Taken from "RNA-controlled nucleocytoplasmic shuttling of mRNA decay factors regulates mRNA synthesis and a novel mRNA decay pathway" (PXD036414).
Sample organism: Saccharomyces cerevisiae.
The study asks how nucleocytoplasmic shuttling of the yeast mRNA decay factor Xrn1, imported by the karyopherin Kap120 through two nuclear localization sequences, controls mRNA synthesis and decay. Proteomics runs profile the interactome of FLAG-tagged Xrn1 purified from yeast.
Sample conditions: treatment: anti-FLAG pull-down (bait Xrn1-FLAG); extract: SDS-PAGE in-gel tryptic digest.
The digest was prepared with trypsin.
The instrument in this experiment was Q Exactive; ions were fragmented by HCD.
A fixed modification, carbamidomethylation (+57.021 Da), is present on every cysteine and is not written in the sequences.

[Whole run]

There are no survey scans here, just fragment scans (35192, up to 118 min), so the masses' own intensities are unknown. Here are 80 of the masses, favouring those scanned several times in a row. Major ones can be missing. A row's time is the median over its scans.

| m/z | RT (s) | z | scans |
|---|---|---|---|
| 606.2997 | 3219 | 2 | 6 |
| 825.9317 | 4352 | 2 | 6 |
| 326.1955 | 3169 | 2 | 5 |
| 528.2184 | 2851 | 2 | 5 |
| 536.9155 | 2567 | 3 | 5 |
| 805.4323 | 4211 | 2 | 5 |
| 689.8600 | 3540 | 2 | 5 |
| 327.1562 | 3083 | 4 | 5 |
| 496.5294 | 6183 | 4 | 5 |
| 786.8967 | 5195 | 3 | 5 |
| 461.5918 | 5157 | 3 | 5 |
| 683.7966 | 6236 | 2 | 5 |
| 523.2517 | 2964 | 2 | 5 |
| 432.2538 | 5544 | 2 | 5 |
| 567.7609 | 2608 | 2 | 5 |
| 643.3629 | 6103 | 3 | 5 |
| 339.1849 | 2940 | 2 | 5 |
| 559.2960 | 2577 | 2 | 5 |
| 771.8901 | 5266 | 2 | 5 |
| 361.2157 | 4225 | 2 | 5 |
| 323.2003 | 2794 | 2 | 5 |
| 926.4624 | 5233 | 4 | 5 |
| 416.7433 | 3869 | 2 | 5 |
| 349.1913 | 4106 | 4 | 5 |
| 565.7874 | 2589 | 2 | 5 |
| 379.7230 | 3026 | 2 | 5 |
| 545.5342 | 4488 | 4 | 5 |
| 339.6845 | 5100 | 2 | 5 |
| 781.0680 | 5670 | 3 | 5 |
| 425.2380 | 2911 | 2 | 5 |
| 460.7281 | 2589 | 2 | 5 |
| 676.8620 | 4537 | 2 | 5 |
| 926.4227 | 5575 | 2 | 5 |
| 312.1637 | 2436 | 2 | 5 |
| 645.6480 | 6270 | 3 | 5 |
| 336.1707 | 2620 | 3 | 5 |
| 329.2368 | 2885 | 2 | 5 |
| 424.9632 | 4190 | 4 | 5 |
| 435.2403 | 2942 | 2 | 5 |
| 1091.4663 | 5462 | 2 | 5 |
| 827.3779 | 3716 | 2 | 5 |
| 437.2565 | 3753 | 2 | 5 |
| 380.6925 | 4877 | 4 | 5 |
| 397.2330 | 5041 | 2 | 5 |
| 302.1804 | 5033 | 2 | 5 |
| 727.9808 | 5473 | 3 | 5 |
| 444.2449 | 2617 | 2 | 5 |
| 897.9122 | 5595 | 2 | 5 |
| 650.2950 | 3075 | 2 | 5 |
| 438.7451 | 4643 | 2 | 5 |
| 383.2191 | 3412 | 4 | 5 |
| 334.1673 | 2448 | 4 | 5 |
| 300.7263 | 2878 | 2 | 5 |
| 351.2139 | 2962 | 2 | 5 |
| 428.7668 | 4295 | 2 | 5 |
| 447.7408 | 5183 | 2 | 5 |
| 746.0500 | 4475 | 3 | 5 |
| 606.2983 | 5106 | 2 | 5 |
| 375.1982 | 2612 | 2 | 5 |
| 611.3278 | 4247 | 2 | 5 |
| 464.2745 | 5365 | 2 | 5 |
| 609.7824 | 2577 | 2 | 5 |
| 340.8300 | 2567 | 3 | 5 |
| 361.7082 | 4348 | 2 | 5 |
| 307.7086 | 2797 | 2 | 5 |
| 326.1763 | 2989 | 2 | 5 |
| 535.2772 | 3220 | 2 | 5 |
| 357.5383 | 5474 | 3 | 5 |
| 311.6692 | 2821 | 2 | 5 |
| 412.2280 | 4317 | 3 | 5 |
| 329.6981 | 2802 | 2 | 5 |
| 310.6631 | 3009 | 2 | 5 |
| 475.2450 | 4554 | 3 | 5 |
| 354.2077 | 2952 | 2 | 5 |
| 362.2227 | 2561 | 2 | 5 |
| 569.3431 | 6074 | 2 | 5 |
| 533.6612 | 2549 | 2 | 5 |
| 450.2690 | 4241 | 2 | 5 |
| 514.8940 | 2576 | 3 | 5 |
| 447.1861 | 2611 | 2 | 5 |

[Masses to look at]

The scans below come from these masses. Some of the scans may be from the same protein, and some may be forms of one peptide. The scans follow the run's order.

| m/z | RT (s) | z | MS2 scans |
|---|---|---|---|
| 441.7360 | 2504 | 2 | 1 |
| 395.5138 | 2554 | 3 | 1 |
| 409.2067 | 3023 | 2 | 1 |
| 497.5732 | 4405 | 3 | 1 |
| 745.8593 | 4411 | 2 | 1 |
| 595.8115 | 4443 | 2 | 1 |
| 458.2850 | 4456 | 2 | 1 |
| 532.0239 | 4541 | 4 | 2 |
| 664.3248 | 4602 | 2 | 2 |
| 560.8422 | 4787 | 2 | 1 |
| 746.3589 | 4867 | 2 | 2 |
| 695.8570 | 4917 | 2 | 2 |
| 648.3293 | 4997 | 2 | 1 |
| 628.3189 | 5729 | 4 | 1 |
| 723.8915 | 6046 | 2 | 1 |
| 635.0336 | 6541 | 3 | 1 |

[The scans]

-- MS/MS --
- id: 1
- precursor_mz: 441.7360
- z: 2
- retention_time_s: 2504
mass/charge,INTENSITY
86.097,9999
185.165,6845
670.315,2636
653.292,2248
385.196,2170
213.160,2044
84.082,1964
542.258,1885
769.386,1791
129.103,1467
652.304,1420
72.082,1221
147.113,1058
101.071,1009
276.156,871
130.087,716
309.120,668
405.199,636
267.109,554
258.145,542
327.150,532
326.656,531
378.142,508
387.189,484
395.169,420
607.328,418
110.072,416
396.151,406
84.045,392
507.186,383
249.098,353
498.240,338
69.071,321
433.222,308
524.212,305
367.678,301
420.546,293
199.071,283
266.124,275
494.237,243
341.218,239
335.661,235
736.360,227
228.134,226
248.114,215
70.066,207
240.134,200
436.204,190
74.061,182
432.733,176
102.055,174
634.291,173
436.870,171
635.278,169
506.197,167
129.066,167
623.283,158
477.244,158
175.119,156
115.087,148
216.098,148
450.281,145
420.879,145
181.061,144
Peptide call: IVQHEEK, 90%
Explained peaks: imm(V) 72.082 | imm(E-18) 84.045 | imm(K-17) 84.082 | imm(L/I) 86.097 | imm(Q) 101.071 | imm(E) 102.055 | imm(H) 110.072 | y1-18 129.103 | y1-17 130.087 | y1 147.113 | a2 185.165 | b2 213.160 | internal-VQ 228.134 | internal-HE-18 249.098 | y2-18 258.145 | internal-QH 266.124 | internal-HE 267.109 | y2 276.156 | y5-18(2+) 326.656 | y5-17(2+) 327.150 | y5(2+) 335.661 | b3 341.218 | internal-HEE-18 378.142 | y6(2+) 385.196 | y3-18 387.189 | internal-QHE 395.169 | internal-HEE 396.151 | y3 405.199 | p-18(2+) 432.733 | p-17(2+) 433.222 | internal-VQHE 494.237 | internal-QHEE 524.212 | y4 542.258 | y5-18 652.304 | y5-17 653.292 | y5 670.315 | b6 736.360 | y6 769.386

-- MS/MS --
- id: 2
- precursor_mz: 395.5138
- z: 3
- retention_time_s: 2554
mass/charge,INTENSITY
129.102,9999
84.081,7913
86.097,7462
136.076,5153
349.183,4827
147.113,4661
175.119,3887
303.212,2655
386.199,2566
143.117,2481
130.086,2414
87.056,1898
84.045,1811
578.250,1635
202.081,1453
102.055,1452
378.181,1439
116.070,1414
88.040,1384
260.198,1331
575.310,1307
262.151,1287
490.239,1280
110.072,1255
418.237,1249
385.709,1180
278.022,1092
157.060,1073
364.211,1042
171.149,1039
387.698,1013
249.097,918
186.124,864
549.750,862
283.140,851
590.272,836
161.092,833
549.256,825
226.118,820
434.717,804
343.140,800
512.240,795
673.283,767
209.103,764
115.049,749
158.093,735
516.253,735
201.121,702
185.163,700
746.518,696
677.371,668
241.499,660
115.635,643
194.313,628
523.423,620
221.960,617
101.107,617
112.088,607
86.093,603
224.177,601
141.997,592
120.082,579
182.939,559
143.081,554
Peptide call: SNDKNNYSSR, 99%
Explained peaks: imm(K-17) 84.081 | imm(N) 87.056 | imm(D) 88.040 | imm(K) 101.107 | imm(R-17) 112.088 | imm(Y) 136.076 | y1-17 158.093 | y1 175.119 | b2 202.081 | y2 262.151 | y3 349.183 | y7(2+) 434.717 | y4 512.240 | y9(2+) 549.256 | b6 673.283

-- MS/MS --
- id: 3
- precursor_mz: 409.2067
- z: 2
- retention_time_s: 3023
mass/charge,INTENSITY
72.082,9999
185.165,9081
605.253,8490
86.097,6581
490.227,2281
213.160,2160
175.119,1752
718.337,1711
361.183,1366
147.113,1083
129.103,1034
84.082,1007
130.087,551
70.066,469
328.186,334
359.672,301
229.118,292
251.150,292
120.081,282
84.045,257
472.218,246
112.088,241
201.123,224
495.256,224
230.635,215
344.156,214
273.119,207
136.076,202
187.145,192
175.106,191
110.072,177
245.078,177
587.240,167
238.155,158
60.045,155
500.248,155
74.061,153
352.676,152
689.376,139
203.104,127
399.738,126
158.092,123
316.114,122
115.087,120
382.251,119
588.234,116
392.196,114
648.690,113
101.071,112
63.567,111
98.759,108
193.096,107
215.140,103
Peptide call: VLDEADR, 99%
Explained peaks: imm(V) 72.082 | imm(E-18) 84.045 | imm(L/I) 86.097 | imm(R-17) 112.088 | y1-17 158.092 | y1 175.119 | a2 185.165 | internal-LD-28 201.123 | b2 213.160 | internal-LD 229.118 | internal-DE 245.078 | y2-17 273.119 | internal-DEA 316.114 | b3 328.186 | y3-17 344.156 | y6(2+) 359.672 | y3 361.183 | y4-18 472.218 | y4 490.227 | y5-18 587.240 | y5 605.253 | y6 718.337

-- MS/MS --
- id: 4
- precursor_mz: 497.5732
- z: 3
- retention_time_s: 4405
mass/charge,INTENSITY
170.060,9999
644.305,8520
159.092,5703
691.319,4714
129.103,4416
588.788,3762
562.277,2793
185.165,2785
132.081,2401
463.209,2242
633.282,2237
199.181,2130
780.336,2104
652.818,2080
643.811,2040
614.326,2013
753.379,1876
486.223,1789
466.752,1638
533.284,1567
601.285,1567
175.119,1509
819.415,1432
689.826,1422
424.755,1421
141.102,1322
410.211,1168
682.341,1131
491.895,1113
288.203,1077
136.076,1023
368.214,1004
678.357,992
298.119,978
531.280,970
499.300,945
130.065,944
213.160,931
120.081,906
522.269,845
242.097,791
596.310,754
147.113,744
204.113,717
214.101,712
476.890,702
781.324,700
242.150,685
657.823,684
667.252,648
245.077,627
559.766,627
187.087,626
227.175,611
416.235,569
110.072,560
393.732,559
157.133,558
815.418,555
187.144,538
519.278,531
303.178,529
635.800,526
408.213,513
Peptide call: WQDELKEVCQR, 99%
Explained peaks: imm(W) 159.092 | y1 175.119 | internal-DE 245.077 | b2-17 298.119 | y2 303.178 | y6(2+) 410.211 | y3 463.209 | y7(2+) 466.752 | internal-QDEL 486.223 | p-17(3+) 491.895 | y8-18(2+) 522.269 | y8(2+) 531.280 | y4 562.277 | y9(2+) 588.788 | y10-18(2+) 643.811 | y10-17(2+) 644.305 | y10(2+) 652.818 | y5 691.319 | y6 819.415

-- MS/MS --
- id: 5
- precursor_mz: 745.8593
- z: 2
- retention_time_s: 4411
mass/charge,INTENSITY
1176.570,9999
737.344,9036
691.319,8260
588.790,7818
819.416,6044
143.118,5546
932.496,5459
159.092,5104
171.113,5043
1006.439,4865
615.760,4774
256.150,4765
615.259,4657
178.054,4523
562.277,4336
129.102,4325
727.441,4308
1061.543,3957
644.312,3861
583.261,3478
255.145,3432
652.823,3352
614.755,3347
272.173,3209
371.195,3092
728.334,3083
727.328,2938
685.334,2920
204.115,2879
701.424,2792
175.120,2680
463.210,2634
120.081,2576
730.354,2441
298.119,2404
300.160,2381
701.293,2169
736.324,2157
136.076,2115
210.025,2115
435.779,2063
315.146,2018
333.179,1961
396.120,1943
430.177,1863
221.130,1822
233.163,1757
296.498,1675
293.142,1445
Same neutral mass as scan 4, in a different charge state and at about the same time. Recurring here: that scan's y1, y3, y4, y5, y6, y9(2+) and y10(2+).
Peptide call: WQDELKEVCQR, 99%
Explained peaks: imm(W) 159.092 | y1 175.120 | b2-17 298.119 | b2 315.146 | b3 430.177 | y3 463.210 | y4 562.277 | y9(2+) 588.790 | y10-17(2+) 644.312 | y10(2+) 652.823 | y5 691.319 | p-17(2+) 737.344 | y6 819.416 | y7 932.496 | y8 1061.543 | y9 1176.570

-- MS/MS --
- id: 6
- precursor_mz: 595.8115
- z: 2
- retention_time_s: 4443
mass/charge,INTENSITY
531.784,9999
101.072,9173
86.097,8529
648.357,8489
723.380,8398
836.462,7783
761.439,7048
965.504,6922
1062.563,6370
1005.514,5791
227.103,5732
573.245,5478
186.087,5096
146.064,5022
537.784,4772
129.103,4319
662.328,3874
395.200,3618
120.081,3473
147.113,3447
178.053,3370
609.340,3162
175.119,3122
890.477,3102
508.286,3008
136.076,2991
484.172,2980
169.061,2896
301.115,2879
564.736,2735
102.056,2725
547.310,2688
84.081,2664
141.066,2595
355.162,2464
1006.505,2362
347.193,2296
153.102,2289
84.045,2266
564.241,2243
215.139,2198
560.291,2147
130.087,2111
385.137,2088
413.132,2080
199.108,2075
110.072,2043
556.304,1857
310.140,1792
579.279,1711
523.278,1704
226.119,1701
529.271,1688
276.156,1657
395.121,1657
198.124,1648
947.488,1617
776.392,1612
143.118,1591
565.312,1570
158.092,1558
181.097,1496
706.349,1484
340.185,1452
Peptide call: none found

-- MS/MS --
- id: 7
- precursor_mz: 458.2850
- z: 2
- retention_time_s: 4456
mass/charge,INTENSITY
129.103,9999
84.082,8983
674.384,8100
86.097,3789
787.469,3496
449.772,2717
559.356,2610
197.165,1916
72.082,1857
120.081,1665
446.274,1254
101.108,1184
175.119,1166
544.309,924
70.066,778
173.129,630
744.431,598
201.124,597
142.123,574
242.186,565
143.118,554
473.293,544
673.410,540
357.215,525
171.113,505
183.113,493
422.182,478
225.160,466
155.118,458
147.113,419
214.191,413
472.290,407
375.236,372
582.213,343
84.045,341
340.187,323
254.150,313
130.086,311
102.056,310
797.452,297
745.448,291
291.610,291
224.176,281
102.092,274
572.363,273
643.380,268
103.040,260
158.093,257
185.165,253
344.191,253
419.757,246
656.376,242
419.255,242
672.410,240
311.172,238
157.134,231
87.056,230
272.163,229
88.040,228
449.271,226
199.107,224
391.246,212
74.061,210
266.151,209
Peptide call: KIDLASIR, 99%
Explained peaks: imm(K-17) 84.082 | imm(L/I) 86.097 | imm(D) 88.040 | a1 101.108 | y1-17 158.093 | internal-SI-28 173.129 | y1 175.119 | internal-SI-18 183.113 | internal-SI 201.124 | a2 214.191 | b2-18 224.176 | b2-17 225.160 | b2 242.186 | internal-LAS-18 254.150 | internal-LAS 272.163 | b3-17 340.187 | b3 357.215 | y3 375.236 | y4 446.274 | p-17(2+) 449.772 | y5 559.356 | y6-18 656.376 | y6 674.384 | y7 787.469

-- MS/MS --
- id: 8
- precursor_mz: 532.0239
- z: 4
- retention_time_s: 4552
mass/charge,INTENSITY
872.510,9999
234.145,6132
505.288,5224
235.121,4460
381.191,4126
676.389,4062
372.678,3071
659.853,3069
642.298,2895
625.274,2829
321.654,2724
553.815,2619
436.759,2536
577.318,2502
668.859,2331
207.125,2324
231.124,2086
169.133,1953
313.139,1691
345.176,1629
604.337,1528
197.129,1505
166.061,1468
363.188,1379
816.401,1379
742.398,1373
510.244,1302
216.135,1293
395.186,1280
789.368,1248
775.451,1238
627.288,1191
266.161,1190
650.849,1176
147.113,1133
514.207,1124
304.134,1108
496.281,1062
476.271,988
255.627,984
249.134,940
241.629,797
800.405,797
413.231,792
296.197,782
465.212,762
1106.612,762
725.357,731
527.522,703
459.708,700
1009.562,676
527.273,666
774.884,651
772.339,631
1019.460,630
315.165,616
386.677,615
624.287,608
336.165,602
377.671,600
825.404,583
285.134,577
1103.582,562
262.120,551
Peptide call: KHFNDFETPHPVVTIESK, 99%
Explained peaks: y1 147.113 | internal-PV-28 169.133 | internal-PV 197.129 | internal-PH-28 207.125 | y2-18 216.135 | y2 234.145 | internal-PH 235.121 | b2-17 249.134 | b4-17(2+) 255.627 | internal-FN 262.120 | b2 266.161 | internal-HF 285.134 | internal-PVV 296.197 | b5-17(2+) 313.139 | b5(2+) 321.654 | internal-TPH 336.165 | y3-18 345.176 | y3 363.188 | b6-17(2+) 386.677 | b6(2+) 395.186 | b3 413.231 | y8(2+) 436.759 | b7(2+) 459.708 | internal-ETPH 465.212 | y4 476.271 | y9-18(2+) 496.281 | y9(2+) 505.288 | b4-17 510.244 | internal-HFND 514.207 | b4 527.273 | p-18(4+) 527.522 | y10(2+) 553.815 | y5 577.318 | y11(2+) 604.337 | b5-18 624.287 | b5-17 625.274 | b10(2+) 627.288 | b5 642.298 | y12-18(2+) 659.853 | y12(2+) 668.859 | y6 676.389 | y13(2+) 742.398 | b6-17 772.339 | b13(2+) 774.884 | y7 775.451 | b6 789.368 | b14-18(2+) 816.401 | b14(2+) 825.404 | y8 872.510 | y9 1009.562 | b8 1019.460 | y10 1106.612

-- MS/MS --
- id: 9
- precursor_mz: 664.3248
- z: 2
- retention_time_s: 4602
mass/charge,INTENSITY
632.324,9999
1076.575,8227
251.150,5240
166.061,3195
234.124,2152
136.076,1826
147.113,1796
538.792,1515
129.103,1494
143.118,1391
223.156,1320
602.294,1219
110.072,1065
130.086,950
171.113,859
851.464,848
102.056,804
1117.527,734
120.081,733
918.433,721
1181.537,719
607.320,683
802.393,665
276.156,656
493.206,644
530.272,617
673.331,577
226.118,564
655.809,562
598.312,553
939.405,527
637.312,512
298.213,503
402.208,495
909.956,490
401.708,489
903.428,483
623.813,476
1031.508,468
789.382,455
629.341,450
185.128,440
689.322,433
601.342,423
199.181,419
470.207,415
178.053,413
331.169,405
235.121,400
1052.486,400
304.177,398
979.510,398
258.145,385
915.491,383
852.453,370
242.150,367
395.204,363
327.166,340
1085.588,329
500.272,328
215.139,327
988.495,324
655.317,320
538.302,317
Peptide call: RFPEVM(+15.99)M(+31.99)LEK, 40% / something else, 60%
Explained peaks: imm(E) 102.056 | imm(F) 120.081 | y1-18 129.103 | y1-17 130.086 | y1 147.113 | y2-18 258.145 | y2 276.156 | b2 304.177 | b7(2+) 470.207 | b4 530.272 | a5 601.342 | b5 629.341 | p-64(2+) 632.324 | p-18(2+) 655.317 | p-17(2+) 655.809 | b7 939.405 | b8-64 988.495 | b8 1052.486 | b9 1181.537

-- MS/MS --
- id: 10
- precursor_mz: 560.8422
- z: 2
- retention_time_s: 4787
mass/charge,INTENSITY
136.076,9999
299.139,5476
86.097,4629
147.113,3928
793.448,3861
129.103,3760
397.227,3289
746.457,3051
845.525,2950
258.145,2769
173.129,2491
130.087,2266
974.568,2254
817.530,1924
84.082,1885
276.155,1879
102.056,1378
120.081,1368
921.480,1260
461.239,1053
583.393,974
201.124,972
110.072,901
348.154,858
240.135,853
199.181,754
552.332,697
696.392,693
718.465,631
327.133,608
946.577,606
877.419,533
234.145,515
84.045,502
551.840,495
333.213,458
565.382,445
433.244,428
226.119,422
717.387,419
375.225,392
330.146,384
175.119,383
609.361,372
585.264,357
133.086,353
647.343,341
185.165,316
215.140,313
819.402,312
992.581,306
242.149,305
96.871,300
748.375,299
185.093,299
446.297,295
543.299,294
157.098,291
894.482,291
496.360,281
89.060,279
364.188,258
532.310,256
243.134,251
Peptide call: RILLSYVEK, 99%
Explained peaks: imm(E-18) 84.045 | imm(K-17) 84.082 | imm(L/I) 86.097 | imm(E) 102.056 | y1-18 129.103 | y1-17 130.087 | imm(Y) 136.076 | y1 147.113 | internal-LS-28 173.129 | internal-LS 201.124 | y2-18 258.145 | y2 276.155 | internal-LSY 364.188 | y3 375.225 | b4 496.360 | p-18(2+) 551.840 | p-17(2+) 552.332 | b5-18 565.382 | b5 583.393 | a6 718.465 | b6 746.457 | a7 817.530 | b7 845.525 | a8 946.577 | b8 974.568

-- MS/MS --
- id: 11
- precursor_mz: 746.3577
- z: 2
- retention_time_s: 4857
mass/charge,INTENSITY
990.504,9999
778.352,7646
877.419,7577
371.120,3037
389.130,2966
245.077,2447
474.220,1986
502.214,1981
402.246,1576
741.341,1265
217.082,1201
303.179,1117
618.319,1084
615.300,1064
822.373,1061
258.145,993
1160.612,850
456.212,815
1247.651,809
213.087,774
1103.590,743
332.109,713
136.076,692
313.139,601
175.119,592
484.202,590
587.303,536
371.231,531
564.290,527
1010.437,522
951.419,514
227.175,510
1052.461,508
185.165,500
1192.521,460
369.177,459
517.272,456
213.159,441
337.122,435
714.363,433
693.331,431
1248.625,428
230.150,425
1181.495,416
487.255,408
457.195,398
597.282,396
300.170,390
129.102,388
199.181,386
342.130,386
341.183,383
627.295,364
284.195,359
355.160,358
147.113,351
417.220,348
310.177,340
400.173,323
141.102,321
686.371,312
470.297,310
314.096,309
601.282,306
Peptide call: DESGILVCTDVGAR, 99%
Explained peaks: y1 175.119 | internal-LV-28 185.165 | internal-IL-28 199.181 | internal-LV 213.159 | a2 217.082 | internal-IL 227.175 | b2 245.077 | internal-SGI 258.145 | internal-GIL 284.195 | y3 303.179 | b3-18 314.096 | b3 332.109 | b4-18 371.120 | internal-SGIL 371.231 | b4 389.130 | y4 402.246 | a5 474.220 | b5-18 484.202 | b5 502.214 | y5 517.272 | a6 587.303 | b6-18 597.282 | b6 615.300 | y6 618.319 | a7 686.371 | b7 714.363 | y7 778.352 | y8 877.419 | y9 990.504 | y10 1103.590 | y11 1160.612 | y12 1247.651

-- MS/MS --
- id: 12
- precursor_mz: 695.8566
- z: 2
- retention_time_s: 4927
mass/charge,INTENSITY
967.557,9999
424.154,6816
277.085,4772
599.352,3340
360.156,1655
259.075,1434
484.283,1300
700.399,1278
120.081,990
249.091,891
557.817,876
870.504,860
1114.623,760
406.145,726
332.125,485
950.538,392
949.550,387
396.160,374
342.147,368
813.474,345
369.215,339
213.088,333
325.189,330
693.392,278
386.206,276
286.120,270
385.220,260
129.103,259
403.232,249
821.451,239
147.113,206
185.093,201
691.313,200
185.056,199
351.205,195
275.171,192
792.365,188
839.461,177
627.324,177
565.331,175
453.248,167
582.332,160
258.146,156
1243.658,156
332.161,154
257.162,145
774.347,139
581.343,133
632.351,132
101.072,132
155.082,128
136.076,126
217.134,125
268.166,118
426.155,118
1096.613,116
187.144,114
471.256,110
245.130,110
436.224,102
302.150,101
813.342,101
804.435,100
Peptide call: M(+15.99)EFPGLTPVQQK, 99%
Explained peaks: imm(Q) 101.072 | imm(F) 120.081 | y1-18 129.103 | y1 147.113 | internal-PG 155.082 | b2-64 213.088 | internal-FP-28 217.134 | internal-FP 245.130 | a2 249.091 | y2-18 257.162 | y2-17 258.146 | b2-18 259.075 | internal-PGL 268.166 | y2 275.171 | b2 277.085 | internal-FPG 302.150 | internal-PVQ 325.189 | b3-64 360.156 | internal-PGLT 369.215 | y3-18 385.220 | y3-17 386.206 | a3 396.160 | y3 403.232 | b3-18 406.145 | b3 424.154 | internal-PVQQ 453.248 | y9(2+) 484.283 | y10(2+) 557.817 | internal-PGLTPV 565.331 | y5 599.352 | b6 691.313 | y6 700.399 | b7-18 774.347 | b7 792.365 | y8 870.504 | y9-18 949.550 | y9-17 950.538 | y9 967.557 | y10-18 1096.613 | y10 1114.623 | y11 1243.658

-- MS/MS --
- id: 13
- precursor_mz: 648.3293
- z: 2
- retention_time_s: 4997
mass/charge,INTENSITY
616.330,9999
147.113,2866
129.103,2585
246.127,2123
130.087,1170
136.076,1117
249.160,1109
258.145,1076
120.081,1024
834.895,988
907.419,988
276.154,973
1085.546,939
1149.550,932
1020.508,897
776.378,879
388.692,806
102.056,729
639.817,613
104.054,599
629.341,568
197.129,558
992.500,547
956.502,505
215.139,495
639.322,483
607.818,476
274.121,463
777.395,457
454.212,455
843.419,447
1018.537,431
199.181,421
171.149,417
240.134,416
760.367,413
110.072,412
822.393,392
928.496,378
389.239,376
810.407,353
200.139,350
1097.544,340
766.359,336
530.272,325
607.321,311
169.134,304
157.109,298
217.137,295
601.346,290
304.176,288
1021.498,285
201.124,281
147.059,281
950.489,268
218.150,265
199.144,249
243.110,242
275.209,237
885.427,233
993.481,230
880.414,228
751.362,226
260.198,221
Peptide call: RFPEVM(+15.99)MLEK, 99%
Explained peaks: imm(E) 102.056 | imm(M) 104.054 | imm(F) 120.081 | y1-18 129.103 | y1-17 130.087 | y1 147.113 | y2-18 258.145 | y2 276.154 | b2 304.176 | b6(2+) 388.692 | y3 389.239 | b7(2+) 454.212 | b4 530.272 | a5 601.346 | p-64(2+) 616.330 | b5 629.341 | p-18(2+) 639.322 | p-17(2+) 639.817 | b6 776.378 | b7-64 843.419 | b7 907.419 | b8-64 956.502 | b8 1020.508 | b9-64 1085.546 | b9 1149.550

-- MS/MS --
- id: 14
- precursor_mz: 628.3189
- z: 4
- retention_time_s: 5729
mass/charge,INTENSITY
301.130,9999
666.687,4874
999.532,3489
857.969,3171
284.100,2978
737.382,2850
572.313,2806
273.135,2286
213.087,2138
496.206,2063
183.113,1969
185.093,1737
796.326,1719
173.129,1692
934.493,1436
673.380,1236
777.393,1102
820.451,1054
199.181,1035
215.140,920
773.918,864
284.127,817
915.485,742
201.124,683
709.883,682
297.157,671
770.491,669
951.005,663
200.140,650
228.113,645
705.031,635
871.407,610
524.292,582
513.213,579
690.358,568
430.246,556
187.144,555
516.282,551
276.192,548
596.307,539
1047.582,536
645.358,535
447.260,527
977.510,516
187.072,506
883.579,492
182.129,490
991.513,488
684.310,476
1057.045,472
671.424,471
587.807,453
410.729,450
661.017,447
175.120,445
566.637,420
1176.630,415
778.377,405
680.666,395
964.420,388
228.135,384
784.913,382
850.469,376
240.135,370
Peptide call: YHPDPADPAKELELNFSRPWK, 99%
Explained peaks: internal-PD-28 185.093 | internal-AD 187.072 | internal-AK 200.140 | internal-PD 213.087 | internal-LN 228.135 | a2 273.135 | internal-DPA 284.127 | b2 301.130 | y6(2+) 410.729 | y3 430.246 | internal-PDPAD 496.206 | b4 513.213 | y12(3+) 516.282 | y8(2+) 524.292 | y14(3+) 572.313 | y10(2+) 645.358 | y17(3+) 666.687 | y5 673.380 | y18(3+) 705.031 | y11(2+) 709.883 | y19(3+) 737.382 | y12(2+) 773.918 | b7 796.326 | y6 820.451 | y14(2+) 857.969 | y15(2+) 915.485 | y7 934.493 | y16(2+) 951.005 | b9 964.420 | y17(2+) 999.532 | y8 1047.582 | y18(2+) 1057.045 | y9 1176.630

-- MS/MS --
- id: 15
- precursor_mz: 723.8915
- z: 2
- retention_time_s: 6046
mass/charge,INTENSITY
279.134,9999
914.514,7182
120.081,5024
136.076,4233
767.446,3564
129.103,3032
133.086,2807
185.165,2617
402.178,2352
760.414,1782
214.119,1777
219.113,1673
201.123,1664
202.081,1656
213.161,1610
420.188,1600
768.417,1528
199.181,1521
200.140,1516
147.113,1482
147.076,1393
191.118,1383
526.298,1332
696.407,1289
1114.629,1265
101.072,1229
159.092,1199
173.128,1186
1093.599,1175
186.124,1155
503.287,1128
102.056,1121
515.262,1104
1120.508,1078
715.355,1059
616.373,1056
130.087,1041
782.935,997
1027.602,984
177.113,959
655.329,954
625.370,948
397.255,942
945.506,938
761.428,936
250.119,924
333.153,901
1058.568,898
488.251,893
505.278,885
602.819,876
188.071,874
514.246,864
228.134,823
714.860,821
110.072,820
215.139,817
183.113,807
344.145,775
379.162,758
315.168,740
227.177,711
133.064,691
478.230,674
Peptide call: FANSIFAAVEHIK, 99%
Explained peaks: imm(E) 102.056 | imm(H) 110.072 | imm(F) 120.081 | y1-18 129.103 | y1-17 130.087 | y1 147.113 | a2 191.118 | b2 219.113 | internal-NSI 315.168 | b3 333.153 | y3 397.255 | b4-18 402.178 | b4 420.188 | b5-18 515.262 | y4 526.298 | y5 625.370 | y6 696.407 | y7 767.446 | y8 914.514 | y9 1027.602 | y10 1114.629

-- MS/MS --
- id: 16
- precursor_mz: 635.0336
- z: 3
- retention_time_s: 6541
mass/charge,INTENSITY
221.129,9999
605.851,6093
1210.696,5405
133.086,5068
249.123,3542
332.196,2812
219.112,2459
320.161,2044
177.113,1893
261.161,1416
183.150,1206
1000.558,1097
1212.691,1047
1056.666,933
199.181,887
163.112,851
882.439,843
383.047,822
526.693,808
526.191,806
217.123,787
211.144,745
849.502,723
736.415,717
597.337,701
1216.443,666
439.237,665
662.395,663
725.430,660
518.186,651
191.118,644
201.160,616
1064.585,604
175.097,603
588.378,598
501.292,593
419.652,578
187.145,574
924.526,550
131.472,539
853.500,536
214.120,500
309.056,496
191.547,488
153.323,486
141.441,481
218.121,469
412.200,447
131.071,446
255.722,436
Peptide call: TFAFLIPIFQHLINTK, 99%
Explained peaks: internal-IP-28 183.150 | internal-FA-28 191.118 | internal-IP 211.144 | internal-FA 219.112 | a2 221.129 | b2 249.123 | internal-FL 261.161 | b3 320.161 | internal-AFL 332.196 | y5 588.378 | y10-17(2+) 597.337 | y10(2+) 605.851 | y11(2+) 662.395 | y6 725.430 | internal-PIFQHL 736.415 | y8 1000.558 | y10 1210.696

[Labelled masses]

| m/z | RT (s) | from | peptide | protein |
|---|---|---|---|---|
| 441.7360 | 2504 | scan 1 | IVQHEEK | FET4 |
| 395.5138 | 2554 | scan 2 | SNDKNNYSSR | MSS116 |
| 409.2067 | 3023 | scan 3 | VLDEADR | MSS116 (or a close relative) |
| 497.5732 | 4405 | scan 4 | WQDELKEVCQR | PFK1 |
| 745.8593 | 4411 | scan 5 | WQDELKEVCQR | PFK1 |
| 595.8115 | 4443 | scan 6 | no label | - |
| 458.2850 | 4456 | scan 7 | KIDLASIR | PFK1 |
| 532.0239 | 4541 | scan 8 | KHFNDFETPHPVVTIESK | FET4 |
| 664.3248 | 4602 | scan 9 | RFPEVM(+15.99)M(+31.99)LEK (only a guess) | FET4, if the peptide is right |
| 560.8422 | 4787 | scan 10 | RILLSYVEK | FET4 |
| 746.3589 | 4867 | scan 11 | DESGILVCTDVGAR | MSS116 |
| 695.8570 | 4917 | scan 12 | M(+15.99)EFPGLTPVQQK | MSS116 |
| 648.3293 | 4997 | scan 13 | RFPEVM(+15.99)MLEK | FET4 |
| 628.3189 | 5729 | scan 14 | YHPDPADPAKELELNFSRPWK | KRS1 |
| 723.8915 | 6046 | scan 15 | FANSIFAAVEHIK | MSS116 |
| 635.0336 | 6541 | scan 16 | TFAFLIPIFQHLINTK | MSS116 |

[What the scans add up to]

- Scans 1, 8, 10 and 13: 4 peptides of Low-affinity Fe(2+) transport protein (FET4, P40988). These scans cover residues 323-340, 411-417 and 534-552 of its 552 residues. Scan 9 may belong here too.
- Scans 2, 3, 11, 12, 15 and 16: 6 peptides of ATP-dependent RNA helicase MSS116, mitochondrial (MSS116, P15424). These scans cover residues 124-135, 159-174, 265-271, 352-364, 425-438 and 650-659 of its 664 residues. 1 of the peptides could also come from a close relative.
- Scans 4, 5 and 7: 2 peptides of ATP-dependent 6-phosphofructokinase subunit alpha (PFK1, P16861). These scans cover residues 430-440 and 793-800 of its 987 residues.